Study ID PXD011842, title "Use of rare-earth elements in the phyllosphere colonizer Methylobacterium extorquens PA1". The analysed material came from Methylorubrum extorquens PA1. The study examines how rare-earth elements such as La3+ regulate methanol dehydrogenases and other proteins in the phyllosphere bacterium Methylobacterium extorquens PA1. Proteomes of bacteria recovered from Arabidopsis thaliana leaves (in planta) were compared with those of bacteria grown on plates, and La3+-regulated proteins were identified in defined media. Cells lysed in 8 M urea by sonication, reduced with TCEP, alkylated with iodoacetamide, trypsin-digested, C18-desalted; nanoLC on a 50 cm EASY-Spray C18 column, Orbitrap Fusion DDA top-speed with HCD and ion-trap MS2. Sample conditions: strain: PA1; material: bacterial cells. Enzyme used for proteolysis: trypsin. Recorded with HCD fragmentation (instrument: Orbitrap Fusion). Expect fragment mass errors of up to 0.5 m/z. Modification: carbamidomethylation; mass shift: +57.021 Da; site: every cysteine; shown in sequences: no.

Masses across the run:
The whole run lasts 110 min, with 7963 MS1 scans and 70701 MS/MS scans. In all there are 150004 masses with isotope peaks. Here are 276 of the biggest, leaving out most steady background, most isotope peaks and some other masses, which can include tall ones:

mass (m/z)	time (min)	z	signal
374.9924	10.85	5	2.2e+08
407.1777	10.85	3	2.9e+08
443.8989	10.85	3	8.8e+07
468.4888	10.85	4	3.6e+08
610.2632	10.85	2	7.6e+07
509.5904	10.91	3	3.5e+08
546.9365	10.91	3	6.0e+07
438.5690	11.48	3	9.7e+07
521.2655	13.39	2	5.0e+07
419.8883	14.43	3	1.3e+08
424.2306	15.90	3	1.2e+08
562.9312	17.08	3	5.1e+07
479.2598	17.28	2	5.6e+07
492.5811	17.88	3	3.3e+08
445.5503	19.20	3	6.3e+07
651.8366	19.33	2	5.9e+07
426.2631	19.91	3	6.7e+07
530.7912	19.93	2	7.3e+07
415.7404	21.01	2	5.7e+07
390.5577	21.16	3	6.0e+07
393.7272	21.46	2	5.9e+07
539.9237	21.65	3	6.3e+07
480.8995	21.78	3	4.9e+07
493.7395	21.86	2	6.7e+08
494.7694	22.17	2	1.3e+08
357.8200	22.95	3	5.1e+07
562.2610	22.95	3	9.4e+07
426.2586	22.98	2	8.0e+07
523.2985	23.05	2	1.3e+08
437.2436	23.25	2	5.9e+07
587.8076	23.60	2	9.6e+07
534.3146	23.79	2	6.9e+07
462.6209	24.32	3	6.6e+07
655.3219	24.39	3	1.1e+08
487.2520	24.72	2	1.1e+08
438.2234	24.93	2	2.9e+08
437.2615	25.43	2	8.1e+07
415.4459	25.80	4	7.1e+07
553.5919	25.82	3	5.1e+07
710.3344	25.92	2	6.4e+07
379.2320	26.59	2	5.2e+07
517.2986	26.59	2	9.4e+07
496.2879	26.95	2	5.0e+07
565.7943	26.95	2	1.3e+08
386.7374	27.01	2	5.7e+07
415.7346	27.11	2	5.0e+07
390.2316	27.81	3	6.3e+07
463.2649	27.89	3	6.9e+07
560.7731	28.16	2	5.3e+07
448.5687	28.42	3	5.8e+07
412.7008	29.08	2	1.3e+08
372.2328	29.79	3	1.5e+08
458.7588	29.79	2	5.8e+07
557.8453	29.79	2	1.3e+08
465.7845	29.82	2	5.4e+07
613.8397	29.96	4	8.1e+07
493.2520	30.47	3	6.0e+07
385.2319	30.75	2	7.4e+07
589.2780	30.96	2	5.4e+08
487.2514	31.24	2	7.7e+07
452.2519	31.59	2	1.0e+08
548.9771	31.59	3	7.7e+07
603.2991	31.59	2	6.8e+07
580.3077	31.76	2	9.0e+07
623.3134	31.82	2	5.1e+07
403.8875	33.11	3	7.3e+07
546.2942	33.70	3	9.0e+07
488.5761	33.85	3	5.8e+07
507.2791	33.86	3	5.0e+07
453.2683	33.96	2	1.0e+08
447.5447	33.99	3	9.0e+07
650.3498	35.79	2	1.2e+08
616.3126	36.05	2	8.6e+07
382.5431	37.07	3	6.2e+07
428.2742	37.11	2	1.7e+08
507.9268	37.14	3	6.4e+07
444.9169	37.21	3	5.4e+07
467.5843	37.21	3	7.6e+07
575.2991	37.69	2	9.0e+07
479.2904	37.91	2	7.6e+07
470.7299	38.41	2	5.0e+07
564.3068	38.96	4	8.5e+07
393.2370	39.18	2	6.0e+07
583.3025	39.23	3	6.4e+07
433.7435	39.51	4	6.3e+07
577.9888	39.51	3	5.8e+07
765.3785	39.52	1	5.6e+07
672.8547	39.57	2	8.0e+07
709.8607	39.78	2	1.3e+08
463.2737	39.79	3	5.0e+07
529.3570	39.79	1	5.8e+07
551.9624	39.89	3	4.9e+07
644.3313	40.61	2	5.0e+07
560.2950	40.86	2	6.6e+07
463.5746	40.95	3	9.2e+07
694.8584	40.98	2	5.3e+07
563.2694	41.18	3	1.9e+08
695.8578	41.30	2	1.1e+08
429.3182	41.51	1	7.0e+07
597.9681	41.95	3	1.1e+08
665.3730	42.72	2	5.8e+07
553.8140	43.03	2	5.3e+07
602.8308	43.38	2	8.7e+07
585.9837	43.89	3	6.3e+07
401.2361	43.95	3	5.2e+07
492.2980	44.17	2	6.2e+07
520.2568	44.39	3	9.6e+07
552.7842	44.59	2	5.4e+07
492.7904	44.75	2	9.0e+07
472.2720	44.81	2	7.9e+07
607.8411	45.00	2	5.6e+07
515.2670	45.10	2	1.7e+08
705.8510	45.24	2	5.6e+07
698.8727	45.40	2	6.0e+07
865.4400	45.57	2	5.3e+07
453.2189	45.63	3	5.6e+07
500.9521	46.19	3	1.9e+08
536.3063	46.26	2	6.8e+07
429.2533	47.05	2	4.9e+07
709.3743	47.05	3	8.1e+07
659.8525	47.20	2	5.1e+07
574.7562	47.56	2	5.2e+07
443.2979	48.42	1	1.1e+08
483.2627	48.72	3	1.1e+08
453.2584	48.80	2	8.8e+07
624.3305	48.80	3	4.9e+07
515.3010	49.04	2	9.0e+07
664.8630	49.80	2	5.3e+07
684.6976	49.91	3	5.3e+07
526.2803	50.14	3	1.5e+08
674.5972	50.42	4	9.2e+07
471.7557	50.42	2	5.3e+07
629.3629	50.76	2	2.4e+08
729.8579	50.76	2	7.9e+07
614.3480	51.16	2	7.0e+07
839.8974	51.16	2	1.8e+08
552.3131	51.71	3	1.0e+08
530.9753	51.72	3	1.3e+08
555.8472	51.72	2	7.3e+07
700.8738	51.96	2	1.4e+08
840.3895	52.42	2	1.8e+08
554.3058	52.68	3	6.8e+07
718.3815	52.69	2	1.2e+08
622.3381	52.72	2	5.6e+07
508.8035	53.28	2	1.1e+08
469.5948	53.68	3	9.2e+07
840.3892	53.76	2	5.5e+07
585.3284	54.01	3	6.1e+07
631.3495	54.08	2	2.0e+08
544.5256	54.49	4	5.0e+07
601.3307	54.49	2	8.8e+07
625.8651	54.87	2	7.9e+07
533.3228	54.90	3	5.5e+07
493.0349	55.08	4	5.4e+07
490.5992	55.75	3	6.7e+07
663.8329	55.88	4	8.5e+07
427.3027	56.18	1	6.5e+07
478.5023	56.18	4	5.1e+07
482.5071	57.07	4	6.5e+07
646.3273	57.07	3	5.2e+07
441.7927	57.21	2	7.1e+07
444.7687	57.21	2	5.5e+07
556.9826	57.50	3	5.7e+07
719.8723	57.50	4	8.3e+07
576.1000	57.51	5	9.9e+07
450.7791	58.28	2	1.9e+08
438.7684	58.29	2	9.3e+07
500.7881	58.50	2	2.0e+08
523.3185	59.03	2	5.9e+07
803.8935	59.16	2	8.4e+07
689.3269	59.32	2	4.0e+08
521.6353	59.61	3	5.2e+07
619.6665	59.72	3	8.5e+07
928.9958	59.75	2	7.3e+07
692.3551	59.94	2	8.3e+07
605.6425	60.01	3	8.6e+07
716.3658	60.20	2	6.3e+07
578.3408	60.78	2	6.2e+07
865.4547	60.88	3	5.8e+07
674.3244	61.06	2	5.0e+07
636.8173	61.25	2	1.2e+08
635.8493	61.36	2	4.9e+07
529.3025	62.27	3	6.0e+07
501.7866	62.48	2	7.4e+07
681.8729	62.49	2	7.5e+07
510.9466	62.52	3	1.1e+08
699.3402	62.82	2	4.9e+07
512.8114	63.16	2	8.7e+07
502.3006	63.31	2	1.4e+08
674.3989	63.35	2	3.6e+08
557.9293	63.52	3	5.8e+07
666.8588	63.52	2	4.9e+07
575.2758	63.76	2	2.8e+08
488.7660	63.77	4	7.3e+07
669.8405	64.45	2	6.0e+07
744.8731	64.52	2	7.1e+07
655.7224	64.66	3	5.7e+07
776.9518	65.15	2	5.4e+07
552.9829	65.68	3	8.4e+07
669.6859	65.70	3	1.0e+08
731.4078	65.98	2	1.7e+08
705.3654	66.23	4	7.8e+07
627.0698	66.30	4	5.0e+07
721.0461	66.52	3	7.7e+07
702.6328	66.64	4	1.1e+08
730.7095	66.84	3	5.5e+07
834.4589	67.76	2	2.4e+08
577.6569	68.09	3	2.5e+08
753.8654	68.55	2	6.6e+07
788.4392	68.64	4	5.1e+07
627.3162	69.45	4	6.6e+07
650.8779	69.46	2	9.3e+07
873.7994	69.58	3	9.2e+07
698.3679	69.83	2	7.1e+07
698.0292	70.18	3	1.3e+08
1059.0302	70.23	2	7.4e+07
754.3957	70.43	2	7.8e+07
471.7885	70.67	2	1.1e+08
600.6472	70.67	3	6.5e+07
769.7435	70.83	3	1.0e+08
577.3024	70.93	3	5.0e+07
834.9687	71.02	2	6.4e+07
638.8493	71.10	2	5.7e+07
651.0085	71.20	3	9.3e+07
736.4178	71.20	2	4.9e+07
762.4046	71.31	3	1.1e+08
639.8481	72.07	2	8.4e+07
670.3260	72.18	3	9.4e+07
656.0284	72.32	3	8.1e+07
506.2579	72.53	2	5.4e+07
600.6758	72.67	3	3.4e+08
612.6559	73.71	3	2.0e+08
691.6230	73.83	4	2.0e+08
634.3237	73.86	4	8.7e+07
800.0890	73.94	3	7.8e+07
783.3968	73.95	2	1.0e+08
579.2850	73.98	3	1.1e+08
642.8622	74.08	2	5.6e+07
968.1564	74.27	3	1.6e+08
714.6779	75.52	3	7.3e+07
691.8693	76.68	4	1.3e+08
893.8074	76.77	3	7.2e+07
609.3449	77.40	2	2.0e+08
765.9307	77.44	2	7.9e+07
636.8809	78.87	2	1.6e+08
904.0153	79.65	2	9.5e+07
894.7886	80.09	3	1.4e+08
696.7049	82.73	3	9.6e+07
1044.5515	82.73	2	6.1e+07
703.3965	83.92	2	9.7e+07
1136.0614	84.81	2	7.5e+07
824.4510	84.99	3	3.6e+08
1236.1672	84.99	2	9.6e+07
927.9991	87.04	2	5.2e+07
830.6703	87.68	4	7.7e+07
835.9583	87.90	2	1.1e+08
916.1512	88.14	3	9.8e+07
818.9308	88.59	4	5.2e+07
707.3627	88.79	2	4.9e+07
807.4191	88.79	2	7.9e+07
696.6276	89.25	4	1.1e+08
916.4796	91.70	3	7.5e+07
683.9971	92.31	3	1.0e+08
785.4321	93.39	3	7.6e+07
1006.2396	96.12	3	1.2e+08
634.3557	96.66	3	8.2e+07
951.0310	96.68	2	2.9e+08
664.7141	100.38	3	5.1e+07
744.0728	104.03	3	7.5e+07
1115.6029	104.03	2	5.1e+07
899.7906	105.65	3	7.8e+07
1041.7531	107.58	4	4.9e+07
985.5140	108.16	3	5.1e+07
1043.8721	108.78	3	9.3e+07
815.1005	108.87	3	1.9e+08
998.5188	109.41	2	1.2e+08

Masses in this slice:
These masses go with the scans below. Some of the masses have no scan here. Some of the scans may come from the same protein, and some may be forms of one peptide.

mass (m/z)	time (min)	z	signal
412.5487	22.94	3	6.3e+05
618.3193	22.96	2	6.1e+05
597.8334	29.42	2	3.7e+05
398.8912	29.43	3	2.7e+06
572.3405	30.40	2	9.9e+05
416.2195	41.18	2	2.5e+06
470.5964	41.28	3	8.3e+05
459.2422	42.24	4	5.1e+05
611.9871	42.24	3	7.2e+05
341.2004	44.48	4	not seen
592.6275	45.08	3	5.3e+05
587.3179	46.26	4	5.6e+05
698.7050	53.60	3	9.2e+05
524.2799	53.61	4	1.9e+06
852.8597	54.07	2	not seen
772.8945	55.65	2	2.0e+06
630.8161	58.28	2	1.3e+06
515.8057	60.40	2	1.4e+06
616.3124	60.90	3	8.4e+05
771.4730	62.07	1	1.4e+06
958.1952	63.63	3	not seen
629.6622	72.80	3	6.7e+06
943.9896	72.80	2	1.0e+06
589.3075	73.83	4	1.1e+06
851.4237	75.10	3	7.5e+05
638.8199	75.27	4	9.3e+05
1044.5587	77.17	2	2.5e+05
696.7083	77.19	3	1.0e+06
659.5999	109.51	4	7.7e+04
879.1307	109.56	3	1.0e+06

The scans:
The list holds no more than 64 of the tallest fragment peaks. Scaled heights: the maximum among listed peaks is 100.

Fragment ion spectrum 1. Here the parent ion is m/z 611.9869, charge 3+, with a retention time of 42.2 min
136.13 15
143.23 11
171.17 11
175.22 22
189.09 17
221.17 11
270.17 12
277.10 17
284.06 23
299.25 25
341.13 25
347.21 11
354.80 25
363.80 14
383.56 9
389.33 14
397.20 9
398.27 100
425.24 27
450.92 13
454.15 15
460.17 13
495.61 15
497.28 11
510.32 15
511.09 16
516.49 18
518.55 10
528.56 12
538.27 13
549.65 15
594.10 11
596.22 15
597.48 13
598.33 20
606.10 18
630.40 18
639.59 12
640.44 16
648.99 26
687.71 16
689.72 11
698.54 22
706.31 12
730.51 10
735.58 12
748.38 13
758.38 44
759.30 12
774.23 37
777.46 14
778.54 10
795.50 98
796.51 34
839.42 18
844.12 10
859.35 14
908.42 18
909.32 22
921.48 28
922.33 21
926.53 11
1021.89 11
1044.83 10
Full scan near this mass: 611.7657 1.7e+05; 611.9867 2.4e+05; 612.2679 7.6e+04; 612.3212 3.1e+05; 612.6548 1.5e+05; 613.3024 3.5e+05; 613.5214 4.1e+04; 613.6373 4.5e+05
Candidate sequences:
1. STVHIATESLPTHIGDR: very strong
Source protein: Gamma carbonic anhydrase family protein (KEC54_08705, A0A2N9AUV5, Methylorubrum extorquens)
Explained peaks: 171.17: b2-H2O; 175.22: y1; 189.09: b2; 347.21: y3; 398.27: y7 2+; 425.24: b4; 460.17: y4; 538.27: b5; 597.48: y5; 606.10: prec-H2O 3+; 648.99: y12 2+; 698.54: y6; 735.58: b14-H2O 2+; 774.23: y14 2+; 777.46: y7-H2O; 795.50: y7; 796.51: y7 isotope; 839.42: b8; 908.42: y8; 926.53: b9

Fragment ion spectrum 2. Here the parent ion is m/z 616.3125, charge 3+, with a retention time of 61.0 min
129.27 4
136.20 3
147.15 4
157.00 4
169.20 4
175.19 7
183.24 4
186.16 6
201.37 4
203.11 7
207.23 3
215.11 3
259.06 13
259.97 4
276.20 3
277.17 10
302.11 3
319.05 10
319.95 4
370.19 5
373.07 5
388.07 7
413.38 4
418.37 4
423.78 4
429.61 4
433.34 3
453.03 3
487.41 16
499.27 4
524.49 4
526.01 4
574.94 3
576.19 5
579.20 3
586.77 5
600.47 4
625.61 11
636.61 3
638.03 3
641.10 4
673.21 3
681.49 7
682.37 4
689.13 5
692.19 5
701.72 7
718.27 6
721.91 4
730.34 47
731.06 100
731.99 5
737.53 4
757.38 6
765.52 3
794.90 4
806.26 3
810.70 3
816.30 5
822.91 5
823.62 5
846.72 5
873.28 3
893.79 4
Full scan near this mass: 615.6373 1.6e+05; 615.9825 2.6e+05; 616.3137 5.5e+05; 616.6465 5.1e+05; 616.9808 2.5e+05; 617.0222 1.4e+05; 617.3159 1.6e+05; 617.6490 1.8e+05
Candidate sequences:
1. SDGQPITAGDRFWLGAR: very strong
Source protein: Gamma carbonic anhydrase family protein (KEC54_08705, A0A2N9AUV5, Methylorubrum extorquens)
Explained peaks: 203.11: b2; 370.19: b4-H2O; 388.07: b4; 487.41: y13 3+; 625.61: y11 2+; 730.34: y13 2+

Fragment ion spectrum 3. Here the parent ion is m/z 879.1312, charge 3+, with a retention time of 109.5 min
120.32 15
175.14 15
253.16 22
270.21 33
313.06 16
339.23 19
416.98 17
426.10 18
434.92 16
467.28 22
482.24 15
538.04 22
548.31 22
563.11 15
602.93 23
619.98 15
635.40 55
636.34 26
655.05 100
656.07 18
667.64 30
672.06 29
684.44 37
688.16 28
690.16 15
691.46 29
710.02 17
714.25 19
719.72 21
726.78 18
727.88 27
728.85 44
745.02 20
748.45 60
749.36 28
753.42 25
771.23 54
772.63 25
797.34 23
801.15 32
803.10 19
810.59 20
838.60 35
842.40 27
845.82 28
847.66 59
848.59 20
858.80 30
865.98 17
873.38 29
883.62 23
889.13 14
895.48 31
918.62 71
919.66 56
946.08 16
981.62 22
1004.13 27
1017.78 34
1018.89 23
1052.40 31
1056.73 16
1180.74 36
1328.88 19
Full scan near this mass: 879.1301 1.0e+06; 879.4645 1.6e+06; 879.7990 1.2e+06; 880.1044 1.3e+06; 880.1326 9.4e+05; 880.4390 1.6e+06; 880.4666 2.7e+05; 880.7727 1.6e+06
Candidate sequences:
1. IRPDAMSPLQQAFYVAVLSMIER: very strong
Source protein: Uncharacterized protein (BK022_21055, A0A1S1P1L5, Methylorubrum extorquens)
Explained peaks: 175.14: y1; 253.16: b2-NH3; 270.21: b2; 434.92: b8 2+; 548.31: y4; 635.40: y5; 636.34: y5 isotope; 655.05: b12 2+; 684.44: b6; 728.85: b13 2+; 748.45: y6; 749.36: y6 isotope; 753.42: b7-H2O; 801.15: b14-H2O 2+; 847.66: y7; 848.59: y7 isotope; 873.38: prec-H2O 3+; 918.62: y8; 981.62: b9; 1017.78: y9; 1018.89: y9 isotope; 1180.74: y10

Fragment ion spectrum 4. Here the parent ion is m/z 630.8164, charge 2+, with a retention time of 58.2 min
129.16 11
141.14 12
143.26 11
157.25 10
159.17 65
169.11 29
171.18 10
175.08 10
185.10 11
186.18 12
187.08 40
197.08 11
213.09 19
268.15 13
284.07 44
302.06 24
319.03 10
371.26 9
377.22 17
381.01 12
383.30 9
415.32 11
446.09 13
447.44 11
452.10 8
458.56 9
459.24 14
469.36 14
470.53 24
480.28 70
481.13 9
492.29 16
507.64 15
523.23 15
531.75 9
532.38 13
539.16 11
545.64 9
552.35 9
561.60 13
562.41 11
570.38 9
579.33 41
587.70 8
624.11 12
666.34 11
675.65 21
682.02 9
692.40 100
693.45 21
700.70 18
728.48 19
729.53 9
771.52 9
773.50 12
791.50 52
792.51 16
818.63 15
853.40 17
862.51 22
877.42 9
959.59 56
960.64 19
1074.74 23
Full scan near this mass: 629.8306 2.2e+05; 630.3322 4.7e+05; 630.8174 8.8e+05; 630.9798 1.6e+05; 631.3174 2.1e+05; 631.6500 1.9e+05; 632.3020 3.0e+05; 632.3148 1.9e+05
Candidate sequences:
1. SVDPAVLSDMAR: very strong
Source protein: Flagellar biosynthesis protein FliO (KEC54_14715, A0AAX3W8U3, Methylorubrum extorquens)
Explained peaks: 157.25: y1-H2O; 159.17: a2; 169.11: b2-H2O; 175.08: y1; 187.08: b2; 284.07: b3-H2O; 302.06: b3; 371.26: a4; 377.22: y3; 480.28: y9 2+; 492.29: y4; 579.33: y5; 692.40: y6; 693.45: y6 isotope; 773.50: y7-H2O; 791.50: y7; 792.51: y7 isotope; 862.51: y8; 959.59: y9; 960.64: y9 isotope

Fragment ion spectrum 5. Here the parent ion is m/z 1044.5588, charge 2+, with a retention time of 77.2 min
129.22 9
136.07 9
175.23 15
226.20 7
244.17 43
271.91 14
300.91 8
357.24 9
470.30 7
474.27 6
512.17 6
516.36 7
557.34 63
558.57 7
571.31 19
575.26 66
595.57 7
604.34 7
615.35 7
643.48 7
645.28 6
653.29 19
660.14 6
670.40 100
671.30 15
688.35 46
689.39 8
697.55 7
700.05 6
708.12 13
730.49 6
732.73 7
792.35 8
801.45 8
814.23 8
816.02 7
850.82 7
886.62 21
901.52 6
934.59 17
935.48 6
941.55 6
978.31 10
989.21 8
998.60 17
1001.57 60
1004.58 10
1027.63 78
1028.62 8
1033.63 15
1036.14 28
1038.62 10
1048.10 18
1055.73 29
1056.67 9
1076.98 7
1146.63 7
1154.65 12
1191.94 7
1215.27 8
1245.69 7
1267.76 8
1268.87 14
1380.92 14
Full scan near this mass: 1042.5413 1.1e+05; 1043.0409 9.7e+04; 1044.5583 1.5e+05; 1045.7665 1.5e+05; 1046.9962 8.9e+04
Candidate sequences:
1. DNVEHLLLVGGPNDVVIER: very strong
Source protein: Flagellar biosynthesis protein FliO (KEC54_14715, A0AAX3W8U3, Methylorubrum extorquens)
Explained peaks: 175.23: y1; 516.36: y4; 615.35: y5; 730.49: y6; 816.02: y15 2+; 934.59: b8; 935.48: b8 isotope; 941.55: y8; 978.31: y18-H2O 2+; 998.60: y9; 1033.63: b9; 1038.62: y10-NH3; 1055.73: y10; 1056.67: y10 isotope; 1154.65: y11; 1267.76: y12; 1380.92: y13

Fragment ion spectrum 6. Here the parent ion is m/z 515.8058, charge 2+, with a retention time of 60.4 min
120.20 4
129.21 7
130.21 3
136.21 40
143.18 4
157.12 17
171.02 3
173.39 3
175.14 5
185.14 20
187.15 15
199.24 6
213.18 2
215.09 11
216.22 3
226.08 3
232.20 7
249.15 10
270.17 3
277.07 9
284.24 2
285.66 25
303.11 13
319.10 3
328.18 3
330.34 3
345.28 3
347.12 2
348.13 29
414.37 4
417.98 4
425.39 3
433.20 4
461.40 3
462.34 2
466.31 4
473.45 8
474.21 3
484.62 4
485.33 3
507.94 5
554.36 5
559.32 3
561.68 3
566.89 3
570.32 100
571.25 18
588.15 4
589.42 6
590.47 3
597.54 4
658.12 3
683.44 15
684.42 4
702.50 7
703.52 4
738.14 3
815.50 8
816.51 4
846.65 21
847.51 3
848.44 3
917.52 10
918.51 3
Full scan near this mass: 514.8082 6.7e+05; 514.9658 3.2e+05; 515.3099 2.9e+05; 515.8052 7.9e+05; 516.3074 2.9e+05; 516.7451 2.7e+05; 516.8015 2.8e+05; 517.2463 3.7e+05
Candidate sequences:
1. LAYLPQLGR: very strong
Source protein: Zinc-ribbon domain-containing protein (TK0001_3289, A0A2N9ARC5, Methylorubrum extorquens)
Explained peaks: 136.21: imm Y; 157.12: a2 or y1-H2O; 175.14: y1; 185.14: b2; 215.09: y2-NH3; 232.20: y2; 285.66: y5 2+; 328.18: y3-NH3; 345.28: y3; 348.13: b3; 461.40: b4; 570.32: y5; 571.25: y5 isotope; 683.44: y6; 684.42: y6 isotope; 846.65: y7; 847.51: y7 isotope; 917.52: y8; 918.51: y8 isotope

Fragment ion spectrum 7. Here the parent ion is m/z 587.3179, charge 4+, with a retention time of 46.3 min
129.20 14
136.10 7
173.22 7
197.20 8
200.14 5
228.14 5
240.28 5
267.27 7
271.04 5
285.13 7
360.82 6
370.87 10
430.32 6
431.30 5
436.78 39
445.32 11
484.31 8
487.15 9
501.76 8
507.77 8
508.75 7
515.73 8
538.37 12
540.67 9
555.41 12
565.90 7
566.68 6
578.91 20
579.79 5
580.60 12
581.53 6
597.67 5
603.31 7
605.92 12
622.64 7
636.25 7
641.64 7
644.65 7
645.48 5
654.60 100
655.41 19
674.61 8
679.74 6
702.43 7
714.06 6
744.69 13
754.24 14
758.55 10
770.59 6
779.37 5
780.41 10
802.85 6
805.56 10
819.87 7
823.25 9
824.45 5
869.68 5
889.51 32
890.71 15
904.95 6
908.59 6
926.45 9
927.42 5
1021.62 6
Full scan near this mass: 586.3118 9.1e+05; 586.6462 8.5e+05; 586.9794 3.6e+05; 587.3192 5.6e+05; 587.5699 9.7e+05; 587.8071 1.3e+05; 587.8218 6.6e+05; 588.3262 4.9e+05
Against scan 1, this peptide measures about 512.30 Da heavier. Recurring here: that scan's b5 and b9. Shifted by that mass, divided by the ion's charge: scan 1's y7 2+ to 654.60 (y12 2+ here), y12 2+ to 904.95 (y17 2+ here).
Candidate sequences:
1. STVHIATESLPTHIGDRVTVGR: very strong
Source protein: Gamma carbonic anhydrase family protein (KEC54_08705, A0A2N9AUV5, Methylorubrum extorquens)
Explained peaks: 436.78: y12 3+; 487.15: y9 2+; 515.73: b15 3+; 538.37: b5; 555.41: y10 2+; 605.92: y11 2+; 654.60: y12 2+; 744.69: b14 2+; 754.24: y14 2+ or y21 3+; 869.68: y16 2+; 904.95: y17 2+; 926.45: b9; 927.42: b9 isotope

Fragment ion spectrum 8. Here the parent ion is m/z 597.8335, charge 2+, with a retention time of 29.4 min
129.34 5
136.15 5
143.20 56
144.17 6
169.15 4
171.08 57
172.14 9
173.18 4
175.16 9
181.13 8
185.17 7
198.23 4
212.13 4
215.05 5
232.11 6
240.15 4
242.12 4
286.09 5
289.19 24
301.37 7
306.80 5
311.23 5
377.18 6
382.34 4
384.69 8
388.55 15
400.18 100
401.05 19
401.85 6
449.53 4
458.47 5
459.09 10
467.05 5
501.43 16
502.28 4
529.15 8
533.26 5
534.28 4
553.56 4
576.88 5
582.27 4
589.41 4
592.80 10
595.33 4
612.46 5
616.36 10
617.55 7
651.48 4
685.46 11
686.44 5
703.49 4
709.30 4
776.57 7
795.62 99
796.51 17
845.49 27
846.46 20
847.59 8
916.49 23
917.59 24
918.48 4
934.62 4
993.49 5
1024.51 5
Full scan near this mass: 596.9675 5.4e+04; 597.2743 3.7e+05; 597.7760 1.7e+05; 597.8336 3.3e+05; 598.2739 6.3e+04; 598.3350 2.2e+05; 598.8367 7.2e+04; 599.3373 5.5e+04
Candidate sequences:
1. IALERPDPAGR: very strong
Source protein: Uncharacterized protein (BK022_21055, A0A1S1P1L5, Methylorubrum extorquens)
Explained peaks: 175.16: y1; 185.17: b2; 215.05: y2-NH3; 232.11: y2; 286.09: y3-NH3; 382.34: y4-H2O; 400.18: y4; 401.05: y4 isotope; 595.33: y6-NH3; 612.46: y6; 795.62: b7; 796.51: b7 isotope; 993.49: y9-NH3

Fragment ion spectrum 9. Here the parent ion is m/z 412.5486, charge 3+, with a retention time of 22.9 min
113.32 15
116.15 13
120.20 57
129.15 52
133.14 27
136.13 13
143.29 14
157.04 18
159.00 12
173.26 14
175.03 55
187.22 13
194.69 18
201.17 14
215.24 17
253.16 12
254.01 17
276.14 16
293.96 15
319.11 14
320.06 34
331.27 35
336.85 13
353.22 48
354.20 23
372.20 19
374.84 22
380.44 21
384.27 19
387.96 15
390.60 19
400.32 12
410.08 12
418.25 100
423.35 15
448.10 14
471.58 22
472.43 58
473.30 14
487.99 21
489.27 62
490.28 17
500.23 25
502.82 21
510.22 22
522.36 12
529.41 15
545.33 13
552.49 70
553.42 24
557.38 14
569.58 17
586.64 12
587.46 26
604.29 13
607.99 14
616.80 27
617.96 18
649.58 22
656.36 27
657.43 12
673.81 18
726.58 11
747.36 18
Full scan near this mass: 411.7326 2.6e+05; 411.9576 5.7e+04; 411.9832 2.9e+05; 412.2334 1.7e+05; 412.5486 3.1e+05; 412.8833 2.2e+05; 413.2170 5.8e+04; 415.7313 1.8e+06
Candidate sequences:
1. RPVFSCASGVR: very strong
Source protein: Sulfurtransferase (KEC54_25895, A0AAX3WDZ6, Methylorubrum extorquens)
Explained peaks: 120.20: imm F; 129.15: a1; 175.03: y1; 331.27: y3; 353.22: b3; 418.25: y4; 489.27: y5; 490.28: y5 isotope; 500.23: b4; 587.46: b5; 747.36: b6

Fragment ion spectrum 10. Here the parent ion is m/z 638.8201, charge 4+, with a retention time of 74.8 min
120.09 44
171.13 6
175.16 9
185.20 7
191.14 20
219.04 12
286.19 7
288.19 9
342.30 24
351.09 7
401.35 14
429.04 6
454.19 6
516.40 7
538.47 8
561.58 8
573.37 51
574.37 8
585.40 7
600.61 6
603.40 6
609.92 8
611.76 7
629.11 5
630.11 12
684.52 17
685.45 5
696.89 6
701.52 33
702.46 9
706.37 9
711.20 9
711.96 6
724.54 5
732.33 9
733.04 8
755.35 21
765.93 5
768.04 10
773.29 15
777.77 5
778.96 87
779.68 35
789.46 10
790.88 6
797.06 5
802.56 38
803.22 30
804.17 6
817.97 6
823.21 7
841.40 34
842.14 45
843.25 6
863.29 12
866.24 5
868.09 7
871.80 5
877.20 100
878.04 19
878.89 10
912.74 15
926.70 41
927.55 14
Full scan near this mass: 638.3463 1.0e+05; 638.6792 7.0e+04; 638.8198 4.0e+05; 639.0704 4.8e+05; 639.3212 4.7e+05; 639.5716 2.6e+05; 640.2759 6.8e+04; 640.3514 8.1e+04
Candidate sequences:
1. FAAFIDRADREEMEAVQGDLLR: very strong
Source protein: Uncharacterized protein (BK022_21055, A0A1S1P1L5, Methylorubrum extorquens)
Explained peaks: 120.09: imm F; 175.16: y1; 191.14: a2; 219.04: b2; 288.19: y2; 401.35: y3; 516.40: y4; 573.37: y5; 574.37: y5 isotope; 684.52: y6-NH3; 685.45: y6-NH3 isotope; 701.52: y6; 702.46: y6 isotope; 706.37: y18 3+; 711.20: b12 2+; 755.35: y19 3+; 768.04: b13-H2O 2+; 778.96: y20 3+; 802.56: y21 3+; 841.40: b14 2+; 877.20: b15 2+; 926.70: b16 2+

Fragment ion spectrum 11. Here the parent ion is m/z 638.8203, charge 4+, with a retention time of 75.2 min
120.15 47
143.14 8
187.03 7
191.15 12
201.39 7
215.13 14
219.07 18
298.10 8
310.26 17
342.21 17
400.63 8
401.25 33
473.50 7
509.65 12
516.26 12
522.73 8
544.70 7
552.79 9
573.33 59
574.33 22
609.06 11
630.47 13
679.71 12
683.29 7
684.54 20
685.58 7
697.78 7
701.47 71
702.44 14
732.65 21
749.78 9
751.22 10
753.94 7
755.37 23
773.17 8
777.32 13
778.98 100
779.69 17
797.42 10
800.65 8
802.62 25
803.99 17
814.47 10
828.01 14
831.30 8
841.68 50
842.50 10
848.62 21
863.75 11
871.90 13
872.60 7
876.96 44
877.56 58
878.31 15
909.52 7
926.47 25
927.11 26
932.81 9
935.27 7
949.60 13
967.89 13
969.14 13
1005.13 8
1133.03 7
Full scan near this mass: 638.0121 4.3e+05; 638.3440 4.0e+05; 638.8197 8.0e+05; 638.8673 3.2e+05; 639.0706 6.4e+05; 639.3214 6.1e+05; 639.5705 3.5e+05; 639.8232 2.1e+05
The same precursor as scan 10 and at about the same time. Recurring here: scan 10's b16 2+, y3, y4, y5, y6, y19 3+, y20 3+ and y21 3+.
Candidate sequences:
1. FAAFIDRADREEMEAVQGDLLR: very strong
Source protein: Uncharacterized protein (BK022_21055, A0A1S1P1L5, Methylorubrum extorquens)
Explained peaks: 120.15: imm F; 191.15: a2; 201.39: y3 2+; 219.07: b2; 401.25: y3; 516.26: y4; 573.33: y5; 574.33: y5 isotope; 683.29: y6-H2O; 701.47: y6; 702.44: y6 isotope; 755.37: y19 3+; 777.32: b13 2+; 778.98: y20 3+; 800.65: y7; 802.62: y21 3+; 831.30: y14 2+; 841.68: b14 2+; 876.96: b15 2+; 926.47: b16 2+; 1133.03: b20 2+

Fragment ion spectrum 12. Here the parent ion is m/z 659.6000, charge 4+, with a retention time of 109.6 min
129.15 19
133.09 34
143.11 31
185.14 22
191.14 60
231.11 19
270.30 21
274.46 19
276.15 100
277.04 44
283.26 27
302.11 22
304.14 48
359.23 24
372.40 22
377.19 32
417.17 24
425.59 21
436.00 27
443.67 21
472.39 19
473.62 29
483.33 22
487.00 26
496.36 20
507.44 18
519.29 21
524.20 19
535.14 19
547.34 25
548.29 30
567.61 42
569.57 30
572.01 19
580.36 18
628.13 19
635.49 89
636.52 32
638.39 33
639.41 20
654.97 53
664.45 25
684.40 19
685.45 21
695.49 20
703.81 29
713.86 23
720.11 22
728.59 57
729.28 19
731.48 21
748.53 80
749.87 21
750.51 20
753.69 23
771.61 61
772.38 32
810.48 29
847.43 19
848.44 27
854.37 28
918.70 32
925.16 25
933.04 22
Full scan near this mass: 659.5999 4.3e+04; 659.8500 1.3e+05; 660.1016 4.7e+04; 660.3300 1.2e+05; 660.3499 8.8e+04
Same neutral mass as scan 3, in a different charge state and at about the same time. Recurring here: that scan's b6, b12 2+, b13 2+, y4, y5, y6, y7 and y8.
Candidate sequences:
1. IRPDAMSPLQQAFYVAVLSMIER: very strong
Source protein: Uncharacterized protein (BK022_21055, A0A1S1P1L5, Methylorubrum extorquens)
Explained peaks: 270.30: b2; 304.14: y2; 548.29: y4; 635.49: y5; 636.52: y5 isotope; 654.97: b12 2+; 664.45: y11 2+; 684.40: b6; 728.59: b13 2+; 731.48: y6-NH3; 748.53: y6; 771.61: b7; 847.43: y7; 918.70: y8; 933.04: y16 2+

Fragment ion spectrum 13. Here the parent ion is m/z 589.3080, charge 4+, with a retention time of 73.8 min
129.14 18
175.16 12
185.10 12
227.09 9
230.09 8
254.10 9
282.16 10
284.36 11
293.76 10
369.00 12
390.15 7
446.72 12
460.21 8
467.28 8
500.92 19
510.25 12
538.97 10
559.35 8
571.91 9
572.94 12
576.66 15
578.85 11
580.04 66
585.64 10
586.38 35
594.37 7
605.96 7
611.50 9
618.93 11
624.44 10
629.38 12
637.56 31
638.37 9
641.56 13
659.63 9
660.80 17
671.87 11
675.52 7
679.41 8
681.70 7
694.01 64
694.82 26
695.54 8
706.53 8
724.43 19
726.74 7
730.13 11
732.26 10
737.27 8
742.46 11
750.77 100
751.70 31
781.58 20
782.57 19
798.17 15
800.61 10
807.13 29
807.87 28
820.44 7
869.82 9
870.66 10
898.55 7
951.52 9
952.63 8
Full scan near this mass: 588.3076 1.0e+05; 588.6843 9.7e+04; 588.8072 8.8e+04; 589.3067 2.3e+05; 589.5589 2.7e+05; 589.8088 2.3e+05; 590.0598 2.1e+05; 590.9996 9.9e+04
Candidate sequences:
1. QGLADGSLLLIDVREDHEFAR: very strong
Source protein: Sulfurtransferase (KEC54_25895, A0AAX3WDZ6, Methylorubrum extorquens)
Explained peaks: 175.16: y1; 282.16: b3-NH3; 467.28: b5-H2O; 500.92: y12 3+; 580.04: y9 2+; 629.38: b7; 637.56: y10 2+; 694.01: y11 2+; 724.43: b8-H2O; 726.74: b14 2+; 742.46: b8; 750.77: y12 2+; 807.13: y13 2+

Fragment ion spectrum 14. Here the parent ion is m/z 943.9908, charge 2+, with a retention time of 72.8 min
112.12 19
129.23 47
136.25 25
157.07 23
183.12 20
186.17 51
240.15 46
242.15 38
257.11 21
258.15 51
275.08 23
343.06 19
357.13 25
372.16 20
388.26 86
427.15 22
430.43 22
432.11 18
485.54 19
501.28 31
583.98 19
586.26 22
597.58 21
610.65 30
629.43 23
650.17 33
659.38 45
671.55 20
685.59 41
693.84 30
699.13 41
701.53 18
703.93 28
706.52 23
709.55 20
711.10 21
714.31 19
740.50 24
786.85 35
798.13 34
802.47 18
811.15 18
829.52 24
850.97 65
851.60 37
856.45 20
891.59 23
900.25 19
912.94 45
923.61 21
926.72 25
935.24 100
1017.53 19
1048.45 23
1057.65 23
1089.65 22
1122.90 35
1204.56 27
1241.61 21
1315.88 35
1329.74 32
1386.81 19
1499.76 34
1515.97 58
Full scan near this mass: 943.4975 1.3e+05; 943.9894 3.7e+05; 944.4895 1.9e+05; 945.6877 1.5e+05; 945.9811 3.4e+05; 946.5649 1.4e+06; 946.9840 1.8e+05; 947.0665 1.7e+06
Candidate sequences:
1. GEGKGETGEDEILALLQK: very strong
Source protein: Glutamyl-tRNA amidotransferase (BK022_14380, A0A1S1P4J9, Methylorubrum extorquens)
Explained peaks: 129.23: y1-H2O; 257.11: y2-H2O; 275.08: y2; 372.16: b4; 388.26: y3; 501.28: y4; 586.26: y10 2+; 659.38: b7; 685.59: y6; 693.84: b14 2+; 850.97: y16 2+; 935.24: prec-H2O 2+; 1089.65: b11; 1315.88: b13; 1329.74: y12; 1386.81: b14; 1499.76: b15; 1515.97: y14

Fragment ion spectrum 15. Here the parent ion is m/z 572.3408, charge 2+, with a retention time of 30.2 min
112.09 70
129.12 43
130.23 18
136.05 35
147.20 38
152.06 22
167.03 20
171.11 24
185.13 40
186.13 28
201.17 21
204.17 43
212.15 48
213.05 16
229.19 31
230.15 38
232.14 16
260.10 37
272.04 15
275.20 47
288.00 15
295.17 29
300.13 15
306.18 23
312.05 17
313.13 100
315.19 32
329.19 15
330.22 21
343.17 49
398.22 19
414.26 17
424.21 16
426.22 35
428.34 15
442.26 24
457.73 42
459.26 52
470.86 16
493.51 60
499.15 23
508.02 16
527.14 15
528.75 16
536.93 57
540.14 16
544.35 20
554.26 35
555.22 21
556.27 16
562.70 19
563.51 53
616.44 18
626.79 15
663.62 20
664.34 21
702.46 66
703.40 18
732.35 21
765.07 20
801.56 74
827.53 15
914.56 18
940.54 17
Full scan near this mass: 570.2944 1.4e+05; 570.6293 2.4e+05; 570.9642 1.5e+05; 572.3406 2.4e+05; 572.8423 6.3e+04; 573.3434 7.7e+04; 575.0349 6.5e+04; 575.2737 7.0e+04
Candidate sequences:
1. ASALVKDALAGK: very strong
Source protein: Glutamyl-tRNA amidotransferase (BK022_14380, A0A1S1P4J9, Methylorubrum extorquens)
Explained peaks: 129.12: y1-H2O; 147.20: y1; 204.17: y2; 212.15: b3-H2O; 230.15: b3; 275.20: y3; 315.19: a4; 343.17: b4; 414.26: a5; 424.21: b5-H2O; 442.26: b5; 457.73: y9 2+; 459.26: y5; 493.51: y10 2+; 536.93: y11 2+; 563.51: prec-H2O 2+; 702.46: y7; 703.40: y7 isotope; 801.56: y8; 914.56: y9; 940.54: b10

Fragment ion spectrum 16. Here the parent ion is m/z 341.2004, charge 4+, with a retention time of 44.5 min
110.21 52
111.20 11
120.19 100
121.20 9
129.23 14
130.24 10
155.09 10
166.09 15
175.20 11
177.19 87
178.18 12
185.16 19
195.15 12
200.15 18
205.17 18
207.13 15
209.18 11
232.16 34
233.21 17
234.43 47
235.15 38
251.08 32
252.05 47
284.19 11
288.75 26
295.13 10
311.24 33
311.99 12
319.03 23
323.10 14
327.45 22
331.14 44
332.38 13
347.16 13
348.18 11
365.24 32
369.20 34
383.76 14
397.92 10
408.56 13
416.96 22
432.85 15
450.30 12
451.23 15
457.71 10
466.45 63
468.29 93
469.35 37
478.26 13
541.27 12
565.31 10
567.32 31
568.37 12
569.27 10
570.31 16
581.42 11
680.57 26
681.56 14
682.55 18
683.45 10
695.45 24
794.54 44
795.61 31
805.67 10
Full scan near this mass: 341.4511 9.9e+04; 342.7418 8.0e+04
Candidate sequences:
1. LGFIHNLVHGRV: very strong
Source protein: Zinc-ribbon domain-containing protein (TK0001_3289, A0A2N9ARC5, Methylorubrum extorquens)
Explained peaks: 110.21: imm H; 120.19: imm F; 311.24: y8 3+; 331.14: y3; 450.30: y4-H2O; 466.45: y8 2+; 468.29: y4; 469.35: y4 isotope; 567.32: y5; 680.57: y6; 681.56: y6 isotope; 682.55: b6; 683.45: b6 isotope; 794.54: y7

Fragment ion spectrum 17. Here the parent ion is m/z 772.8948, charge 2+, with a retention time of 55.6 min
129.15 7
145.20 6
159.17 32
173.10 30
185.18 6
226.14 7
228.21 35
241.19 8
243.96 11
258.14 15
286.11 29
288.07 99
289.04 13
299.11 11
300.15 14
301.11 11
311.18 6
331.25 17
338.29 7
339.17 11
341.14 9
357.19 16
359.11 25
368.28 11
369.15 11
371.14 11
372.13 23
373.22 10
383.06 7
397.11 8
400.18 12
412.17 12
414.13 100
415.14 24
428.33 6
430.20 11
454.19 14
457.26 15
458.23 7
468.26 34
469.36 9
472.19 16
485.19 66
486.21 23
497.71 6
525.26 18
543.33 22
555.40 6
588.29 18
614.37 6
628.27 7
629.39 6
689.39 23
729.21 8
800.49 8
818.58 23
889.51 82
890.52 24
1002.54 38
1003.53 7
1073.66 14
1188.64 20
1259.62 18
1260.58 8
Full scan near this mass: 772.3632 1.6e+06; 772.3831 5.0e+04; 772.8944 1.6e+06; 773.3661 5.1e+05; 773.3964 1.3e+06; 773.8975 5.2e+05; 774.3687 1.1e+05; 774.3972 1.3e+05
Candidate sequences:
1. TAIADAIAETGAESPK: very strong
Source protein: Glutamyl-tRNA amidotransferase (BK022_14380, A0A1S1P4J9, Methylorubrum extorquens)
Explained peaks: 129.15: y1-H2O; 145.20: a2; 173.10: b2; 226.14: y2-H2O; 258.14: a3; 286.11: b3; 331.25: y3; 339.17: b4-H2O; 357.19: b4; 454.19: b5-H2O; 472.19: b5; 525.26: b6-H2O; 543.33: b6; 588.29: y6; 628.27: a7; 689.39: y7; 800.49: y8-H2O; 889.51: y9; 890.52: y9 isotope; 1002.54: y10; 1003.53: y10 isotope; 1073.66: y11; 1188.64: y12; 1259.62: y13; 1260.58: y13 isotope

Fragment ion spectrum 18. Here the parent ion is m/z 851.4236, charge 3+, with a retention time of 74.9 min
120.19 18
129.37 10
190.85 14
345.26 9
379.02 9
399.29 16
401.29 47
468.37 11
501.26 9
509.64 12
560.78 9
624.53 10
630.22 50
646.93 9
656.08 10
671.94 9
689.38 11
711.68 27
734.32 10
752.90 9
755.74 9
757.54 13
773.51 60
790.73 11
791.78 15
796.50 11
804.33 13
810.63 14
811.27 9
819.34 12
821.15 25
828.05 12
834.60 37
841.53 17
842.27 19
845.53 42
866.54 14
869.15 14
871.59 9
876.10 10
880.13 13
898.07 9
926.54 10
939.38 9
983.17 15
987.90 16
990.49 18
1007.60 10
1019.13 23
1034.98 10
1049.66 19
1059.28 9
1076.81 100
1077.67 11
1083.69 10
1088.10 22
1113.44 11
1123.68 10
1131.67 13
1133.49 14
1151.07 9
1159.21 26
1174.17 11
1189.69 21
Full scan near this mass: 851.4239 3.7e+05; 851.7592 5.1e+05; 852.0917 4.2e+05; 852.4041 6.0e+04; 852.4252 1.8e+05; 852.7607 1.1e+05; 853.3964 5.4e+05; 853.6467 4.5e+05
Same neutral mass as scan 10, in a different charge state and at about the same time. Recurring here: scan 10's b12 2+, b14 2+, b16 2+ and y3.
Candidate sequences:
1. FAAFIDRADREEMEAVQGDLLR: very strong
Source protein: Uncharacterized protein (BK022_21055, A0A1S1P1L5, Methylorubrum extorquens)
Explained peaks: 401.29: y3; 630.22: y16 3+; 646.93: b11 2+; 711.68: b12 2+; 773.51: y13 2+; 804.33: b7-NH3; 841.53: b14 2+; 845.53: prec-H2O 3+; 866.54: y15 2+; 871.59: y8; 926.54: b16 2+; 990.49: b17 2+ or b9-NH3; 1007.60: b9; 1019.13: b18 2+; 1076.81: b19 2+; 1131.67: y10; 1133.49: b20 2+; 1189.69: b21 2+

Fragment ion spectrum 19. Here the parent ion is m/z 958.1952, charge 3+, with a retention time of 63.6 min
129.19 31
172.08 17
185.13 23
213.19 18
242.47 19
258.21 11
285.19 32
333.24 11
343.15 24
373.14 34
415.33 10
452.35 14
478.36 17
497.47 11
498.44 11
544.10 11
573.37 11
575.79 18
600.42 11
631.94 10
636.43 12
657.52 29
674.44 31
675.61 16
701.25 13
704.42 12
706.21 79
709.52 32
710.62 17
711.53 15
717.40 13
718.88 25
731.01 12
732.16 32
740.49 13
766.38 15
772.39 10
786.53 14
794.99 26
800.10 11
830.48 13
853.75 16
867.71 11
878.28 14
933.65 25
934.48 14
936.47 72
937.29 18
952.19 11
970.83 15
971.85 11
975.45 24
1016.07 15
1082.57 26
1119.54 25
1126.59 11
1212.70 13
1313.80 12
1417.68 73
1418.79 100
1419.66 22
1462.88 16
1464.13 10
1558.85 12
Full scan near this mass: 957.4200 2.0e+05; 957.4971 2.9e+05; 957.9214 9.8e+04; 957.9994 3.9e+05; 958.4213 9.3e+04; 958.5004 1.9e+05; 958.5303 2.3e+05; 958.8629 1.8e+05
Candidate sequences:
1. (-17.03)-QLQVALKRPSSAVTPPPADPAEVPPPAR: strong
Source protein: Flagellar biosynthesis protein FliO (KEC54_14715, A0AAX3W8U3, Methylorubrum extorquens)
Explained peaks: 172.08: y3 2+; 343.15: y3; 452.35: b4; 631.94: b12 2+; 636.43: y6 or b6; 657.52: y13 2+; 706.21: y14 2+; 732.16: b14 2+; 933.65: y9; 934.48: y9 isotope; 952.19: prec-H2O 3+; 970.83: b19 2+; 1119.54: y11; 1313.80: y13; 1462.88: b14

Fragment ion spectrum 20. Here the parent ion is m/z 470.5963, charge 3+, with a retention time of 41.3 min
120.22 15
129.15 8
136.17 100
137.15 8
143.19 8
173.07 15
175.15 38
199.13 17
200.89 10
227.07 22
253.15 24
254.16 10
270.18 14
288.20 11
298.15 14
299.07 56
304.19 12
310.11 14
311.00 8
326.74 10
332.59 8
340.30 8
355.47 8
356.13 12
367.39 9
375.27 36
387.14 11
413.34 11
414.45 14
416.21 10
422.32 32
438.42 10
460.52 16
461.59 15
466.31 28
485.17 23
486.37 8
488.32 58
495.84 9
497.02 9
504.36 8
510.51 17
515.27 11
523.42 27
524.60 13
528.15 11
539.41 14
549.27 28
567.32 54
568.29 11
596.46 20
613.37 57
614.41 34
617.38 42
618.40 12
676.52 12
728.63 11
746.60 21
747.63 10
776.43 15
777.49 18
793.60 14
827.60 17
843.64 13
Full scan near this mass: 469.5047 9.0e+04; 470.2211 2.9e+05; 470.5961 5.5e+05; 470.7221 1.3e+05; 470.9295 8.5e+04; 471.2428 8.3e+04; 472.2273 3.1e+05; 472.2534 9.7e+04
Candidate sequences:
1. LRPVTPEELAER: very strong
Source protein: Gamma carbonic anhydrase family protein (KEC54_08705, A0A2N9AUV5, Methylorubrum extorquens)
Explained peaks: 175.15: y1; 253.15: b2-NH3; 270.18: b2; 304.19: y2; 375.27: y3; 422.32: y7 2+; 466.31: b4; 488.32: y4; 539.41: a5; 567.32: b5; 568.29: b5 isotope; 617.38: y5

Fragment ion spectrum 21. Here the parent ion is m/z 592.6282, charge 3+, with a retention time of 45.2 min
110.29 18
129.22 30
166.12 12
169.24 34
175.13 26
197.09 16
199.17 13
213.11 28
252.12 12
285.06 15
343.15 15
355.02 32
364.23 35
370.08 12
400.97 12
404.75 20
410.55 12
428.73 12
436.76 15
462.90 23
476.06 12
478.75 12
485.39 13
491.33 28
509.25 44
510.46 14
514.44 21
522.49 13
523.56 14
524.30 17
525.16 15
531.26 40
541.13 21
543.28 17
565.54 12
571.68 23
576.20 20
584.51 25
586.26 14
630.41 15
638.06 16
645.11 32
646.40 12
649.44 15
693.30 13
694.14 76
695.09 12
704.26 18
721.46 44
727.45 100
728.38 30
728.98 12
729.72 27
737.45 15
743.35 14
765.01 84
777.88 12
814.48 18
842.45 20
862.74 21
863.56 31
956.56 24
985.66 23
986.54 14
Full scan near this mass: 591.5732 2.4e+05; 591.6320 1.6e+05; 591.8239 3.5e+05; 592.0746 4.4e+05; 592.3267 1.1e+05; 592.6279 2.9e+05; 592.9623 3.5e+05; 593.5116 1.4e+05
Candidate sequences:
1. HNGTVPDVNDPVNLER: very strong
Source protein: Zinc-ribbon domain-containing protein (TK0001_3289, A0A2N9ARC5, Methylorubrum extorquens)
Explained peaks: 175.13: y1; 252.12: b2; 364.23: y6 2+; 478.75: y8 2+; 509.25: b5; 531.26: y4; 630.41: y5; 693.30: a7; 721.46: b7; 727.45: y6; 728.38: y6 isotope; 842.45: y7; 956.56: y8

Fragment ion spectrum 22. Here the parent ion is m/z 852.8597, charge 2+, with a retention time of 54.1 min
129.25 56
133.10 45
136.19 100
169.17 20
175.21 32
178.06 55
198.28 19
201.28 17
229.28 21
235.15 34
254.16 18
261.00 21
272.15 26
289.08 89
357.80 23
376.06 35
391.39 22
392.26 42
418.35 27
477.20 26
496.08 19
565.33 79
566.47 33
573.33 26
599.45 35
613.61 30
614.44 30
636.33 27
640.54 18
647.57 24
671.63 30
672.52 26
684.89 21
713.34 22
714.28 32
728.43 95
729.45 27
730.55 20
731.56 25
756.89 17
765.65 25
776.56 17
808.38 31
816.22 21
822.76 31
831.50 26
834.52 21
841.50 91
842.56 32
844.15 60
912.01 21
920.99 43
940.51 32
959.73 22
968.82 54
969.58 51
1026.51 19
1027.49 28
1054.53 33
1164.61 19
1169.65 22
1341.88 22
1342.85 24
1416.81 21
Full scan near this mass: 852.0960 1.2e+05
Candidate sequences:
1. CQSCDNVLYFENR: very strong
Source protein: Zinc-ribbon domain-containing protein (TK0001_3289, A0A2N9ARC5, Methylorubrum extorquens)
Explained peaks: 133.10: a1; 136.19: imm Y; 175.21: y1; 261.00: a2; 272.15: b2-NH3 or y2-NH3; 289.08: b2 or y2; 376.06: b3; 418.35: y3; 565.33: y4; 566.47: y4 isotope; 728.43: y5; 729.45: y5 isotope; 841.50: y6; 842.56: y6 isotope; 844.15: prec-H2O 2+; 940.51: y7; 1054.53: y8; 1169.65: y9; 1416.81: y11 or b11

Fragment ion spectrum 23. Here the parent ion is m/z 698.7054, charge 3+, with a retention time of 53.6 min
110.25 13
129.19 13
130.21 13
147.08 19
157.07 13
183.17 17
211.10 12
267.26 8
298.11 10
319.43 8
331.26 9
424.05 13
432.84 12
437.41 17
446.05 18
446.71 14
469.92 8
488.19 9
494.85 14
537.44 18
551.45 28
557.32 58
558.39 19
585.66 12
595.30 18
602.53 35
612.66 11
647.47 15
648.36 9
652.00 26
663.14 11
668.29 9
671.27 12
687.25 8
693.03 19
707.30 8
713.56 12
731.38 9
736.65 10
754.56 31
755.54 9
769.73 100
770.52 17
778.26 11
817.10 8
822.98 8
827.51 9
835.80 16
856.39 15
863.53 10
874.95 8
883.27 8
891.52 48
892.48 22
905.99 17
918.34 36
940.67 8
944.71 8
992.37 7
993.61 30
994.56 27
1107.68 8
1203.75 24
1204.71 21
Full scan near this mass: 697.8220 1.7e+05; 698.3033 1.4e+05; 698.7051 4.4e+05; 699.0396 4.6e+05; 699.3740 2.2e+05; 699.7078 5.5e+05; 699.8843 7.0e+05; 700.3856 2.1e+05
Candidate sequences:
1. GRIPGSVSHPLSSFDPEALK: very strong
Source protein: Sulfurtransferase (KEC54_25895, A0AAX3WDZ6, Methylorubrum extorquens)
Explained peaks: 110.25: imm H; 129.19: y1-H2O; 130.21: y1-NH3; 147.08: y1; 331.26: y3; 494.85: b10 2+; 557.32: y5; 558.39: y5 isotope; 595.30: b12 2+; 602.53: y11 2+; 612.66: b18 3+; 671.27: y12 2+; 693.03: prec-H2O 3+; 754.56: b8; 755.54: b8 isotope; 769.73: b15 2+; 863.53: a9; 891.52: b9; 892.48: b9 isotope; 918.34: b18 2+; 993.61: y9; 1203.75: y11; 1204.71: y11 isotope

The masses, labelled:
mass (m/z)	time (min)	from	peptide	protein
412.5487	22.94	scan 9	RPVFSCASGVR	Sulfurtransferase (A0AAX3WDZ6)
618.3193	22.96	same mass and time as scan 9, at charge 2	RPVFSCASGVR	Sulfurtransferase (A0AAX3WDZ6)
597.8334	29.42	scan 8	IALERPDPAGR	Uncharacterized protein (A0A1S1P1L5)
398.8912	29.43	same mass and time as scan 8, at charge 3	IALERPDPAGR	Uncharacterized protein (A0A1S1P1L5)
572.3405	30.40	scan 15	ASALVKDALAGK	Glutamyl-tRNA amidotransferase (A0A1S1P4J9)
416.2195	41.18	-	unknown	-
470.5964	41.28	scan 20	LRPVTPEELAER	Gamma carbonic anhydrase family protein (A0A2N9AUV5)
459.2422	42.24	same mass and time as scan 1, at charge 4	STVHIATESLPTHIGDR	Gamma carbonic anhydrase family protein (A0A2N9AUV5)
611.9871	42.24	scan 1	STVHIATESLPTHIGDR	Gamma carbonic anhydrase family protein (A0A2N9AUV5)
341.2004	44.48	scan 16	LGFIHNLVHGRV	Zinc-ribbon domain-containing protein (A0A2N9ARC5)
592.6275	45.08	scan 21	HNGTVPDVNDPVNLER	Zinc-ribbon domain-containing protein (A0A2N9ARC5)
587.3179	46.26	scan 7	STVHIATESLPTHIGDRVTVGR	Gamma carbonic anhydrase family protein (A0A2N9AUV5)
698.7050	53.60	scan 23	GRIPGSVSHPLSSFDPEALK	Sulfurtransferase (A0AAX3WDZ6)
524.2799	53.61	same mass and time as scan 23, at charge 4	GRIPGSVSHPLSSFDPEALK	Sulfurtransferase (A0AAX3WDZ6)
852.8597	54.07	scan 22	CQSCDNVLYFENR	Zinc-ribbon domain-containing protein (A0A2N9ARC5)
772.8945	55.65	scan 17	TAIADAIAETGAESPK	Glutamyl-tRNA amidotransferase (A0A1S1P4J9)
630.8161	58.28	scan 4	SVDPAVLSDMAR	Flagellar biosynthesis protein FliO (A0AAX3W8U3)
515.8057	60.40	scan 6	LAYLPQLGR	Zinc-ribbon domain-containing protein (A0A2N9ARC5)
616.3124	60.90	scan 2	SDGQPITAGDRFWLGAR	Gamma carbonic anhydrase family protein (A0A2N9AUV5)
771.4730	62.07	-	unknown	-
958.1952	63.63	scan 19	(-17.03)-QLQVALKRPSSAVTPPPADPAEVPPPAR	Flagellar biosynthesis protein FliO (A0AAX3W8U3)
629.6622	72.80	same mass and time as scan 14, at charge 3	GEGKGETGEDEILALLQK	Glutamyl-tRNA amidotransferase (A0A1S1P4J9)
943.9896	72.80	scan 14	GEGKGETGEDEILALLQK	Glutamyl-tRNA amidotransferase (A0A1S1P4J9)
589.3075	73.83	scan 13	QGLADGSLLLIDVREDHEFAR	Sulfurtransferase (A0AAX3WDZ6)
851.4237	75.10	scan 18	FAAFIDRADREEMEAVQGDLLR	Uncharacterized protein (A0A1S1P1L5)
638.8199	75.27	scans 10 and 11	FAAFIDRADREEMEAVQGDLLR	Uncharacterized protein (A0A1S1P1L5)
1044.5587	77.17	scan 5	DNVEHLLLVGGPNDVVIER	Flagellar biosynthesis protein FliO (A0AAX3W8U3)
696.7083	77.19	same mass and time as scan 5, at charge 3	DNVEHLLLVGGPNDVVIER	Flagellar biosynthesis protein FliO (A0AAX3W8U3)
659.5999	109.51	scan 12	IRPDAMSPLQQAFYVAVLSMIER	Uncharacterized protein (A0A1S1P1L5)
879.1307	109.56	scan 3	IRPDAMSPLQQAFYVAVLSMIER	Uncharacterized protein (A0A1S1P1L5)

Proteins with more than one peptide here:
- Scans 1, 2, 7 and 20: 4 peptides of Gamma carbonic anhydrase family protein (KEC54_08705, A0A2N9AUV5, Methylorubrum extorquens). These scans cover residues 49-87 and 146-157 of its 340 residues.
- Scans 3, 8, 10, 11, 12 and 18: 3 peptides of Uncharacterized protein (BK022_21055, A0A1S1P1L5, Methylorubrum extorquens). These scans cover residues 11-43 and 58-80 of its 93 residues.
- Scans 4, 5 and 19: 3 peptides of Flagellar biosynthesis protein FliO (KEC54_14715, A0AAX3W8U3, Methylorubrum extorquens). These scans cover residues 107-125 and 266-305 of its 439 residues.
- Scans 6, 16, 21 and 22: 4 peptides of Zinc-ribbon domain-containing protein (TK0001_3289, A0A2N9ARC5, Methylorubrum extorquens). These scans cover residues 11-23, 32-40, 91-106 and 347-358 of its 358 residues.
- Scans 9, 13 and 23: 3 peptides of Sulfurtransferase (KEC54_25895, A0AAX3WDZ6, Methylorubrum extorquens). These scans cover residues 13-53 and 62-72 of its 107 residues.
- Scans 14, 15 and 17: 3 peptides of Glutamyl-tRNA amidotransferase (BK022_14380, A0A1S1P4J9, Methylorubrum extorquens). These scans cover residues 41-58, 104-119 and 141-152 of its 152 residues.